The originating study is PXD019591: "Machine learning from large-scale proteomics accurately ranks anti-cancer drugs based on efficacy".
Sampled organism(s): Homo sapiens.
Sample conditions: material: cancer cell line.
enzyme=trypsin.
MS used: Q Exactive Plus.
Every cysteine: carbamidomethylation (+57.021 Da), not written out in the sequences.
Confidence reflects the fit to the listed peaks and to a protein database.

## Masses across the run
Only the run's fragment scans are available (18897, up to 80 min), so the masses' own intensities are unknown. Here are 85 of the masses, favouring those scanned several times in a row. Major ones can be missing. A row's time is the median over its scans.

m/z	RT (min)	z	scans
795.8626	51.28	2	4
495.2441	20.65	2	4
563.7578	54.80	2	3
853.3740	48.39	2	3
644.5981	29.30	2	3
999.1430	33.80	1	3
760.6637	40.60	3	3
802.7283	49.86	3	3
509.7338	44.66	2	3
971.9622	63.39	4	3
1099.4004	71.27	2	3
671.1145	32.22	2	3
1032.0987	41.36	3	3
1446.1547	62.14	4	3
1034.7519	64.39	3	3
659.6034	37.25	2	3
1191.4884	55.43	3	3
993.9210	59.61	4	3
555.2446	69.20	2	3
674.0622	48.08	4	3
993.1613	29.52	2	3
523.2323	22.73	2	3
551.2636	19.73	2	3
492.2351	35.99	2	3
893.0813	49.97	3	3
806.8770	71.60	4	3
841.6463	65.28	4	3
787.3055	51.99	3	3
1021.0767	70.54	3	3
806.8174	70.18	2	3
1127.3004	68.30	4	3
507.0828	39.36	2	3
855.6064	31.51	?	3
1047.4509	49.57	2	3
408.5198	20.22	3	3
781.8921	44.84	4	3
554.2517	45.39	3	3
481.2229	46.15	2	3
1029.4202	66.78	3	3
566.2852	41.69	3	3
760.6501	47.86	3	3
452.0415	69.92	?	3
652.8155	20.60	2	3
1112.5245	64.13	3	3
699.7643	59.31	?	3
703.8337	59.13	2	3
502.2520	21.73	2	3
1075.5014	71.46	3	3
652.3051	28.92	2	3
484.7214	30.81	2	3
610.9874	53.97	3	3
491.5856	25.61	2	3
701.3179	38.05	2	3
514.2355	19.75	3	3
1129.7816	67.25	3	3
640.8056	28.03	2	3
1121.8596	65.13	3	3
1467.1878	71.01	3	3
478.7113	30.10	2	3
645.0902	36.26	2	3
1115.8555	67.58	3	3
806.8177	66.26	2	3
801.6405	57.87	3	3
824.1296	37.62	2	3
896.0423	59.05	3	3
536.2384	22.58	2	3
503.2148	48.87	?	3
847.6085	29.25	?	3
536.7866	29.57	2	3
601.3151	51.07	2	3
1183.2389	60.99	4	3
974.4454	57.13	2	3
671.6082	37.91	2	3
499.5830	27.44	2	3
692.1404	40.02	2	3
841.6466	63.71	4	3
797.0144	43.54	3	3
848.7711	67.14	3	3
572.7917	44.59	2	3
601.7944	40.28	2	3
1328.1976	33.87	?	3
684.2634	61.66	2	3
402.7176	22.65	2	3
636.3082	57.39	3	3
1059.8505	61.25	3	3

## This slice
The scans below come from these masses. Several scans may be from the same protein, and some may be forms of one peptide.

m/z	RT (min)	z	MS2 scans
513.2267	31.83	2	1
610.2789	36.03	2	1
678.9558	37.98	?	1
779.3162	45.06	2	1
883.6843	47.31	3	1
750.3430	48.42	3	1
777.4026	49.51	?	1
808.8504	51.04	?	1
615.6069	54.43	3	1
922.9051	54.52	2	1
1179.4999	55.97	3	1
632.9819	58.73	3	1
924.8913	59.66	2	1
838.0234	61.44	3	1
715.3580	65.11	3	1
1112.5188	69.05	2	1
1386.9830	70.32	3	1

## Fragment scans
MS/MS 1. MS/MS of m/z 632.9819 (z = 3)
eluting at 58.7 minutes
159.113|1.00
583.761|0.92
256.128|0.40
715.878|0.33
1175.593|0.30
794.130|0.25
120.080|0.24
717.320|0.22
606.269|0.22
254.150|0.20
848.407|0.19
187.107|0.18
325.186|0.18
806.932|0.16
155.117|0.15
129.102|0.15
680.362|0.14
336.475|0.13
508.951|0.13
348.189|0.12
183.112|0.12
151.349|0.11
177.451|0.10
Explained peaks:
| m/z | ion |
|---|---|
| 348.19 | y3 |
| 606.27 | y5 |
| 848.41 | y7 |
| 1175.59 | y10 |
| 680.36 | y12++ |
| 715.88 | y13++ |
| 187.11 | b2 |
| 129.10 | y1-H2O |
| 806.93 | y15-H3PO4++ |
| 256.13 | b3-H3PO4 |
| 159.11 | a2 |
Rank 1: SVS[Phospho]IAALLDVNKEESNK
Est. probability: 0.98
Source protein: Protein FAM83B (FAM83B, Q5T0W9)

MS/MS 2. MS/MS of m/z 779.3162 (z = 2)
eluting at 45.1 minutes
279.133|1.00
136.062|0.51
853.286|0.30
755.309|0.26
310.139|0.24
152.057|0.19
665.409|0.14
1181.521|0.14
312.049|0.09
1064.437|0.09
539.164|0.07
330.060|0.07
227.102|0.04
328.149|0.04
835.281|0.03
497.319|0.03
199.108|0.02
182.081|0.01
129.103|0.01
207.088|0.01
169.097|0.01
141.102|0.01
Explained peaks:
| m/z | ion |
|---|---|
| 182.08 | y1 |
| 279.13 | y2 |
| 539.16 | b4 |
| 853.29 | b7 |
| 207.09 | b2-H3PO4 |
| 755.31 | b7-H3PO4 |
| 835.28 | b7-H2O |
| 1181.52 | b11-H3PO4 |
| 199.11 | internal PE-CO |
| 227.10 | internal PE |
| 310.14 | internal PET-H2O |
| 328.15 | internal PET |
Rank 1: HS[Phospho]YAGEQPETVPY
Est. probability: 0.90
Source protein: Protein FAM83B (FAM83B, Q5T0W9)

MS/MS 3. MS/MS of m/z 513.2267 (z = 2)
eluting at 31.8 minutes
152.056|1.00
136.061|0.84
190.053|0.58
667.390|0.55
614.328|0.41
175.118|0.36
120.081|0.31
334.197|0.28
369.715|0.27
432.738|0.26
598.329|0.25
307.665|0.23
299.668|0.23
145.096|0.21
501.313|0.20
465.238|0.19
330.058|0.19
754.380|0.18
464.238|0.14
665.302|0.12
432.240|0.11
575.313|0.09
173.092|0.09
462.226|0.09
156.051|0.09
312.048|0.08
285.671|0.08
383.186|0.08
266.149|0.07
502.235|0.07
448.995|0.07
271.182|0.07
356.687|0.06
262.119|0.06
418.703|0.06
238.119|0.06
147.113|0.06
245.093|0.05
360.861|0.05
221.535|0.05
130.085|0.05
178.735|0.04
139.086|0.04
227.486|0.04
Explained peaks: nothing assigned
Rank 1: no reliable match

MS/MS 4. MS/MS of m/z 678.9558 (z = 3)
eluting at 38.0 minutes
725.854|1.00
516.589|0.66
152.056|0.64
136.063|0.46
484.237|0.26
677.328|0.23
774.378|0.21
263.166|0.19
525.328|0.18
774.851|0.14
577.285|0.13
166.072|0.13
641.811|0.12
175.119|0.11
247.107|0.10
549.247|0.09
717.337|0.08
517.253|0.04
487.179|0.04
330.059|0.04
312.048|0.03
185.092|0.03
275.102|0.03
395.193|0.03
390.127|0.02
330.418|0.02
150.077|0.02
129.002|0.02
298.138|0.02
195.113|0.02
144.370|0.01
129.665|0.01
Explained peaks:
| m/z | ion |
|---|---|
| 175.12 | y1 |
| 525.33 | y4 |
| 263.17 | y4++ |
| 774.85 | y13++ |
| 549.25 | y14+++ |
| 275.10 | b2 |
| 390.13 | b3 |
| 487.18 | b4 |
| 577.29 | y10-H3PO4++ |
| 641.81 | y11-H3PO4++ |
| 677.33 | y12-H3PO4++ |
| 725.85 | y13-H3PO4++ |
| 774.38 | y14-H3PO4++ |
| 247.11 | a2 |
| 195.11 | internal PP |
| 298.14 | internal PAE |
| 395.19 | internal PPAE |
Rank 1: [Gln->pyro-Glu]-QYDPPAESQQSES[Phospho]PPRR
Est. probability: 0.75
Lower-ranked matches: [Gln->pyro-Glu]-QYDPPAESQQS[Phospho]ESPPRR (0.10); [Gln->pyro-Glu]-QYDPPAES[Phospho]QQSESPPRR (0.10)
Source protein: Kinesin light chain 3 (KLC3, Q6P597)

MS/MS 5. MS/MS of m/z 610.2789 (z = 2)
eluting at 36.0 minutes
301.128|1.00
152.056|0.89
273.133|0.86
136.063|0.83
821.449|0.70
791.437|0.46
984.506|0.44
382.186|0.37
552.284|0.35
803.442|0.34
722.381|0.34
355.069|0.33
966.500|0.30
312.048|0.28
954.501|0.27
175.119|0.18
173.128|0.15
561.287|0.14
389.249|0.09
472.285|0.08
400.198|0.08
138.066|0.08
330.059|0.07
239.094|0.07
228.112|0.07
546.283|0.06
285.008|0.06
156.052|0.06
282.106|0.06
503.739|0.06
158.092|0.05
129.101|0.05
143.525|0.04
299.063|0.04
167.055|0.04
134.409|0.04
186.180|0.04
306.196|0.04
Explained peaks:
| m/z | ion |
|---|---|
| 175.12 | y1 |
| 389.25 | y3 |
| 301.13 | b2 |
| 400.20 | b3 |
| 158.09 | y1-NH3 |
| 472.29 | y4-H3PO4 |
| 722.38 | y6-H3PO4 |
| 821.45 | y7-H3PO4 |
| 984.51 | y8-H3PO4 |
| 382.19 | b3-H2O |
| 273.13 | a2 |
| 561.29 | precursor-H3PO4++ |
Rank 1: HYVYST[Phospho]LTR
Est. probability: 0.55
Lower-ranked matches: HYVYS[Phospho]TLTR (0.35); HYVYSTLT[Phospho]R (0.10)
Source protein: Protein FAM83B (FAM83B, Q5T0W9)

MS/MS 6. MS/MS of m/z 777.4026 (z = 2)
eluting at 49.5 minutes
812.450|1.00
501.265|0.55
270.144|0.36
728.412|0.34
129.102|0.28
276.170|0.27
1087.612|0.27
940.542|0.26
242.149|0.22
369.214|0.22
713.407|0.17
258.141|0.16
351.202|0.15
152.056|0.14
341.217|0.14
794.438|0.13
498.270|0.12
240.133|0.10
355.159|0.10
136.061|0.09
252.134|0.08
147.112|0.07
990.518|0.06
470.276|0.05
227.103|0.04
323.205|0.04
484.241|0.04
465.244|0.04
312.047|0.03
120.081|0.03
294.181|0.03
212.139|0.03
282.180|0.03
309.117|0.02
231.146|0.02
Explained peaks:
| m/z | ion |
|---|---|
| 147.11 | y1 |
| 501.27 | y4 |
| 812.45 | y7 |
| 940.54 | y8 |
| 1087.61 | y9 |
| 129.10 | y1-H2O |
| 258.14 | y2-NH3 |
| 484.24 | y4-NH3 |
| 794.44 | y7-H2O |
| 270.14 | b3-H3PO4 |
| 369.21 | b4-H3PO4 |
| 728.41 | precursor-H3PO4++ |
| 227.10 | internal PE |
| 276.17 | internal FK |
| 355.16 | internal PEQ |
| 120.08 | imm(F) |
Rank 1: S[Phospho]SLVFKPTLPEQK
Est. probability: 0.50
Lower-ranked matches: SS[Phospho]LVFKPTLPEQK (0.50)
Source protein: Protein FAM83B (FAM83B, Q5T0W9)

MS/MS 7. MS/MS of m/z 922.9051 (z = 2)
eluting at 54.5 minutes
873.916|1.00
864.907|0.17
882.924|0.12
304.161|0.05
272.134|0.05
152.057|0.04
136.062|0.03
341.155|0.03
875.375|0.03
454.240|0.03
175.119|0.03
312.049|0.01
Explained peaks:
| m/z | ion |
|---|---|
| 175.12 | y1 |
| 304.16 | y2 |
| 875.38 | y7 |
| 272.13 | b2 |
| 341.16 | b3-H3PO4 |
| 454.24 | b4-H3PO4 |
| 873.92 | precursor-H3PO4++ |
Rank 1: RDS[Phospho]LASLFPSEEEER
Est. probability: 0.85
Lower-ranked matches: RDSLAS[Phospho]LFPSEEEER (0.05)
Source protein: Kinesin light chain 3 (KLC3, Q6P597)

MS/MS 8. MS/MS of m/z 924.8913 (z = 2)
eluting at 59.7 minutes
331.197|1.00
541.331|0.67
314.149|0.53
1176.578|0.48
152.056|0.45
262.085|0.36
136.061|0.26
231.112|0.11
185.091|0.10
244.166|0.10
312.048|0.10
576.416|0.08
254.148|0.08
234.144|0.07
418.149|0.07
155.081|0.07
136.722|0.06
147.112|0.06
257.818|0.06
Explained peaks:
| m/z | ion |
|---|---|
| 147.11 | y1 |
| 234.14 | y2 |
| 331.20 | y3 |
| 541.33 | y5 |
| 1176.58 | y10 |
| 262.09 | b2 |
| 185.09 | internal PS |
Rank 1: TCS[Phospho]PFTEEFEPLPSK
Est. probability: 0.90
Source protein: Grainyhead-like protein 3 homolog (GRHL3, Q8TE85)

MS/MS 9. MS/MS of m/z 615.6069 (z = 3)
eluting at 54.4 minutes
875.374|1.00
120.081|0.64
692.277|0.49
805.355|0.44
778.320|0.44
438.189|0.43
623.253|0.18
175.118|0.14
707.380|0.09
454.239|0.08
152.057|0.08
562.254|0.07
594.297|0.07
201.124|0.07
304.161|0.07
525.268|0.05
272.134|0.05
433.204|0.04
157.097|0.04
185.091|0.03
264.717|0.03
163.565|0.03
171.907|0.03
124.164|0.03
The same neutral mass as scan 7, in a different charge state and at about the same time. The peaks in common include scan 7's b2, y1, y2 and y7.
Explained peaks:
| m/z | ion |
|---|---|
| 175.12 | y1 |
| 304.16 | y2 |
| 433.20 | y3 |
| 778.32 | y6 |
| 875.37 | y7 |
| 438.19 | y7++ |
| 272.13 | b2 |
| 623.25 | b5 |
| 454.24 | b4-H3PO4 |
| 692.28 | b6-H2O |
| 805.36 | b7-H2O |
| 157.10 | internal PS-CO |
| 185.09 | internal PS |
| 201.12 | internal SL |
| 120.08 | imm(F) |
Rank 1: RDS[Phospho]LASLFPSEEEER
Est. probability: 0.99
Source protein: Kinesin light chain 3 (KLC3, Q6P597)

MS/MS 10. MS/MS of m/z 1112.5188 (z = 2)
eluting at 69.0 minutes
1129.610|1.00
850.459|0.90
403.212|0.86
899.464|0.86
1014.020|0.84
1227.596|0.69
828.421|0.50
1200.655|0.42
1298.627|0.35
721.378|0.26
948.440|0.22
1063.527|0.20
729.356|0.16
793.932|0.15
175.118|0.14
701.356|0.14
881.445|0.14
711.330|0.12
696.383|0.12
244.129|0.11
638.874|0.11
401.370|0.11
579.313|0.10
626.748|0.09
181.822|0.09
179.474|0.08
Explained peaks:
| m/z | ion |
|---|---|
| 175.12 | y1 |
| 403.21 | y3 |
| 948.44 | y8 |
| 244.13 | b2 |
| 729.36 | b6 |
| 828.42 | b7 |
| 899.46 | b8 |
| 696.38 | y6-H3PO4 |
| 850.46 | y8-H3PO4 |
| 1227.60 | y11-H3PO4 |
| 1298.63 | y12-H3PO4 |
| 881.45 | b8-H2O |
| 701.36 | a6 |
| 1063.53 | precursor-H3PO4++ |
Rank 1: KDEWGLVAPIS[Phospho]PGPLT[Phospho]PMR
Est. probability: 0.90
Source protein: Microtubule-associated protein 2 (MAP2, P11137)

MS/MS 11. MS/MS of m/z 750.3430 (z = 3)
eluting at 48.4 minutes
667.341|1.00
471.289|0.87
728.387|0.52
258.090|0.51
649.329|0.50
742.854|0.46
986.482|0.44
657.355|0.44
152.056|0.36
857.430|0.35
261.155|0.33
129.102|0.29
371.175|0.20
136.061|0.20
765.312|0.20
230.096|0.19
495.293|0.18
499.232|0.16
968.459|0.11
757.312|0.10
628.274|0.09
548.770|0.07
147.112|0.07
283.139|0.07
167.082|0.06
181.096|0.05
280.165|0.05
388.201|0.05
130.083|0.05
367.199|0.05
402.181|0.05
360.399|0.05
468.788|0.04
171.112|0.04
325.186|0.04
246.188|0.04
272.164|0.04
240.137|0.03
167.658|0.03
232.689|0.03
Explained peaks:
| m/z | ion |
|---|---|
| 147.11 | y1 |
| 261.16 | y3 |
| 471.29 | y5 |
| 657.36 | y7 |
| 728.39 | y8 |
| 857.43 | y9 |
| 986.48 | y10 |
| 742.85 | y14++ |
| 765.31 | b7 |
| 129.10 | y1-H2O |
| 968.46 | y10-H2O |
| 548.77 | y11-H2O++ |
| 283.14 | b3-H2O |
| 667.34 | b7-H3PO4 |
| 171.11 | internal LG |
| 230.10 | internal PC-CO |
| 258.09 | internal PC |
| 325.19 | internal PLGG |
| 371.18 | internal PCL |
| 402.18 | internal CLQ |
| 499.23 | internal PCLQ |
| 628.27 | internal PCLQE |
| 757.31 | internal PCLQEE |
Rank 1: DGKS[Phospho]PTVPCLQEEAGEPLGGK
Est. probability: 0.80
Lower-ranked matches: DGKSPT[Phospho]VPCLQEEAGEPLGGK (0.10)
Source protein: Pleckstrin homology domain-containing family G member 3 (PLEKHG3, A1L390)

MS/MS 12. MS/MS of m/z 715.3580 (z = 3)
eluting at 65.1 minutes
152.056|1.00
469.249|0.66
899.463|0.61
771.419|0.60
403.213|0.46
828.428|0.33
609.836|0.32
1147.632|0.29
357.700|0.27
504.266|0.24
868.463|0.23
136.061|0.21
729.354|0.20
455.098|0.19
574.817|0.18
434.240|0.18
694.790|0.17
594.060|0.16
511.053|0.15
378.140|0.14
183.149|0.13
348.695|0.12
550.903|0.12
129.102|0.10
Relative to scan 10, this peptide measures about 79.97 Da lighter. Shared peaks include scan 10's b6, b7, b8 and y3. Moved by the same mass: that scan's y8 to 868.46.
Explained peaks:
| m/z | ion |
|---|---|
| 403.21 | y3 |
| 504.27 | y4 |
| 357.70 | y6++ |
| 771.42 | y7 |
| 868.46 | y8 |
| 729.35 | b6 |
| 828.43 | b7 |
| 899.46 | b8 |
| 348.70 | y6-H2O++ |
| 469.25 | y9-H3PO4++ |
| 1147.63 | y11-H3PO4 |
| 609.84 | y12-H3PO4++ |
| 378.14 | internal PIS[Phospho] |
Rank 1: KDEWGLVAPIS[Phospho]PGPLTPMR
Est. probability: 0.99
Source protein: Microtubule-associated protein 2 (MAP2, P11137)

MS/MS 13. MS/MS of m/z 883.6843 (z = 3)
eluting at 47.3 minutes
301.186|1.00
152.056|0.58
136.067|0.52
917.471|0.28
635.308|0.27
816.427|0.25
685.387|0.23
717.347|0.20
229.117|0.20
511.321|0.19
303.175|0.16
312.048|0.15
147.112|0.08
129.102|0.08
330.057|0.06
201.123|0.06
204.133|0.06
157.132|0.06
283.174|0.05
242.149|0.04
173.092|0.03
Explained peaks:
| m/z | ion |
|---|---|
| 147.11 | y1 |
| 204.13 | y2 |
| 301.19 | y3 |
| 511.32 | y5 |
| 685.39 | y7 |
| 816.43 | y8 |
| 917.47 | y9 |
| 229.12 | b2 |
| 129.10 | y1-H2O |
| 283.17 | y3-H2O |
| 201.12 | a2 |
Rank 1: LDSSEMDHS[Phospho]ENEDYTMSSPLPGK
Est. probability: 0.30
Lower-ranked matches: LDSS[Phospho]EMDHSENEDYTMSSPLPGK (0.30); LDS[Phospho]SEMDHSENEDYTMSSPLPGK (0.25); something unlisted (0.15)
Source protein: Sister chromatid cohesion protein PDS5 homolog B (PDS5B, Q9NTI5)

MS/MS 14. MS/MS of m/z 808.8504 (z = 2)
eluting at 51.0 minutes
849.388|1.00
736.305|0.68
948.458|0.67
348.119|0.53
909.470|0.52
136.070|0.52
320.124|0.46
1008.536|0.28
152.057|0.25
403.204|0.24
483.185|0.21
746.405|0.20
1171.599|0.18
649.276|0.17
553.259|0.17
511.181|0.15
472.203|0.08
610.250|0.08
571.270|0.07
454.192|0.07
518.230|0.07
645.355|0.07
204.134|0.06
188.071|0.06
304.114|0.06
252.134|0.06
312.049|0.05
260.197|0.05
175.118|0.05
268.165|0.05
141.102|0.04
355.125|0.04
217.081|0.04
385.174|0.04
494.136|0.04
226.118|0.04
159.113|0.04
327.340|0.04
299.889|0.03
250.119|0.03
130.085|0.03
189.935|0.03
Explained peaks:
| m/z | ion |
|---|---|
| 260.20 | y2 |
| 645.36 | y5 |
| 746.41 | y6 |
| 909.47 | y7 |
| 1008.54 | y8 |
| 1171.60 | y9 |
| 130.09 | y1-NH3 |
| 348.12 | b3-H3PO4 |
| 511.18 | b4-H3PO4 |
| 610.25 | b5-H3PO4 |
Rank 1: DS[Phospho]YYVYTQQELK
Est. probability: 0.99
Source protein: Dedicator of cytokinesis protein 5 (DOCK5, Q9H7D0)

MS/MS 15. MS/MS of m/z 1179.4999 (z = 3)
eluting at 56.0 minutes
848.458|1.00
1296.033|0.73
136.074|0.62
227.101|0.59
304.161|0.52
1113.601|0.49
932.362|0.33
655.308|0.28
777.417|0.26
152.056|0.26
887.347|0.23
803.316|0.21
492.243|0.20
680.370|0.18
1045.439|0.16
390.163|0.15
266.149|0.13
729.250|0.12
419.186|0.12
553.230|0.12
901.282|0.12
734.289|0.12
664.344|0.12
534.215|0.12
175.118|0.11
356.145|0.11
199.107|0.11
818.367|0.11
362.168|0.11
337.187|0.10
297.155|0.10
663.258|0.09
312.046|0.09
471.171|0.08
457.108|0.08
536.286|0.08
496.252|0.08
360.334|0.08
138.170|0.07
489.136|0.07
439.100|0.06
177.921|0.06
Explained peaks:
| m/z | ion |
|---|---|
| 175.12 | y1 |
| 304.16 | y2 |
| 419.19 | y3 |
| 534.22 | y4 |
| 663.26 | y5 |
| 734.29 | y6 |
| 901.28 | y7 |
| 777.42 | b9 |
| 848.46 | b10 |
| 1113.60 | b13 |
| 803.32 | y7-H3PO4 |
| 932.36 | y8-H3PO4 |
| 1045.44 | y9-H3PO4 |
| 887.35 | y15-H3PO4++ |
| 1296.03 | y22-H3PO4++ |
| 199.11 | internal PE-CO |
| 227.10 | internal PE |
| 266.15 | internal PAP |
| 297.16 | internal PAQ |
| 337.19 | internal APAP |
| 356.15 | internal PEE |
| 390.16 | internal PEY |
| 471.17 | internal PEED |
| 492.24 | internal PPAPE |
| 496.25 | internal PAQAGA |
| 553.23 | internal PEYY |
| 655.31 | internal PPAPEY |
| 729.25 | internal PEEDEE |
| 136.07 | imm(Y) |
Rank 1: LAPAPAQAGAPPAPEYYPEEDEELES[Phospho]AEDDER
Est. probability: 0.90
Source protein: Sin3 histone deacetylase corepressor complex component SDS3 (SUDS3, Q9H7L9)

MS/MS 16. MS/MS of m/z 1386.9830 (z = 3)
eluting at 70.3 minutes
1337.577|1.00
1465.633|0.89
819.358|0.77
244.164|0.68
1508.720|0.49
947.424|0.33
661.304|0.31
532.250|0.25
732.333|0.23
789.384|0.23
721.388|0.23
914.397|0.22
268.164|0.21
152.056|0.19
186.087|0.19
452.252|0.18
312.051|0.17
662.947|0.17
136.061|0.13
Explained peaks:
| m/z | ion |
|---|---|
| 244.16 | y2 |
| 532.25 | y4 |
| 661.30 | y5 |
| 732.33 | y6 |
| 819.36 | y7 |
| 947.42 | y8 |
| 1337.58 | y11 |
| 1465.63 | y12 |
| 268.16 | b3 |
| 452.25 | b5 |
| 721.39 | b8 |
| 1508.72 | b16 |
| 186.09 | internal GQ |
Rank 1: GPLPSPTAGLEESSGQGPSS[Phospho]PVALLGQVQDFQQSAECQPK
Est. probability: 0.65
Lower-ranked matches: GPLPSPTAGLEESSGQGPS[Phospho]SPVALLGQVQDFQQSAECQPK (0.15); something unlisted (0.20)
Source protein: Pleckstrin homology domain-containing family G member 3 (PLEKHG3, A1L390), if the peptide is right

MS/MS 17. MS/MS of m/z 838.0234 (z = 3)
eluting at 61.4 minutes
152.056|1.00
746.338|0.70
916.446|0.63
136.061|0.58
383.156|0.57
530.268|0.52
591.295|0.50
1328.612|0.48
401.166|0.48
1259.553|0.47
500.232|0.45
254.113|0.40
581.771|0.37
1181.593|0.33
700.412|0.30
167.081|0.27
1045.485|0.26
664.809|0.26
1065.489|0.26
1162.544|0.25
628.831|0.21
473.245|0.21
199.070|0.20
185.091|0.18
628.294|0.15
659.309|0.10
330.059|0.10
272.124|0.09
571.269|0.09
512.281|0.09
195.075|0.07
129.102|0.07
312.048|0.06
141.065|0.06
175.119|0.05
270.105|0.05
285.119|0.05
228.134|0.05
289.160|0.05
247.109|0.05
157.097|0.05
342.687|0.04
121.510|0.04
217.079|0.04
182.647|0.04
Explained peaks:
| m/z | ion |
|---|---|
| 175.12 | y1 |
| 289.16 | y2 |
| 473.25 | y4 |
| 530.27 | y5 |
| 659.31 | y6 |
| 746.34 | y7 |
| 916.45 | y9 |
| 1045.49 | y10 |
| 571.27 | y11-NH3++ |
| 628.29 | y12-NH3++ |
| 700.41 | b6-H3PO4 |
Rank 1: TLRFS[Phospho]LCS[Phospho]DNLEGISEGPSNR
Est. probability: 0.60
Lower-ranked matches: T[Phospho]LRFSLCS[Phospho]DNLEGISEGPSNR (0.25)
Source protein: GTPase-activating protein and VPS9 domain-containing protein 1 (GAPVD1, Q14C86)

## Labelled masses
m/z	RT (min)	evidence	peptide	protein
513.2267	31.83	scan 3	unlabelled	-
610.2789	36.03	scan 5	HYVYST[Phospho]LTR (site uncertain)	FAM83B
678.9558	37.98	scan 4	[Gln->pyro-Glu]-QYDPPAESQQSES[Phospho]PPRR (site uncertain)	KLC3
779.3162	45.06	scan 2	HS[Phospho]YAGEQPETVPY	FAM83B
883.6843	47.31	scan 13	LDSSEMDHS[Phospho]ENEDYTMSSPLPGK (site uncertain)	PDS5B
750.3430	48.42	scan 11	DGKS[Phospho]PTVPCLQEEAGEPLGGK (site uncertain)	PLEKHG3
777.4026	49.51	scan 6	S[Phospho]SLVFKPTLPEQK (site uncertain)	FAM83B
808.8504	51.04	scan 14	DS[Phospho]YYVYTQQELK	DOCK5
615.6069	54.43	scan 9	RDS[Phospho]LASLFPSEEEER	KLC3
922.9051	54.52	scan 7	RDS[Phospho]LASLFPSEEEER (site uncertain)	KLC3
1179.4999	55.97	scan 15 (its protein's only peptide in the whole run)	LAPAPAQAGAPPAPEYYPEEDEELES[Phospho]AEDDER	SUDS3 (rests on one peptide)
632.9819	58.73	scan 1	SVS[Phospho]IAALLDVNKEESNK	FAM83B
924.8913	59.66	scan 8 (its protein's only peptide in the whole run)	TCS[Phospho]PFTEEFEPLPSK	GRHL3 (rests on one peptide)
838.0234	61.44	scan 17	TLRFS[Phospho]LCS[Phospho]DNLEGISEGPSNR (site uncertain)	GAPVD1
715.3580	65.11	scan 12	KDEWGLVAPIS[Phospho]PGPLTPMR	MAP2
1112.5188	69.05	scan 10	KDEWGLVAPIS[Phospho]PGPLT[Phospho]PMR	MAP2
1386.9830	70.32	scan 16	GPLPSPTAGLEESSGQGPSS[Phospho]PVALLGQVQDFQQSAECQPK (uncertain)	PLEKHG3, if the peptide is right

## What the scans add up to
- Scans 1, 2, 5 and 6: 4 peptides of Protein FAM83B (FAM83B, Q5T0W9). These scans cover residues 387-399, 542-554, 682-690 and 737-753 of its 1011 residues.
- Scans 4, 7 and 9: 2 peptides of Kinesin light chain 3 (KLC3, Q6P597). These scans cover residues 155-185 of its 504 residues.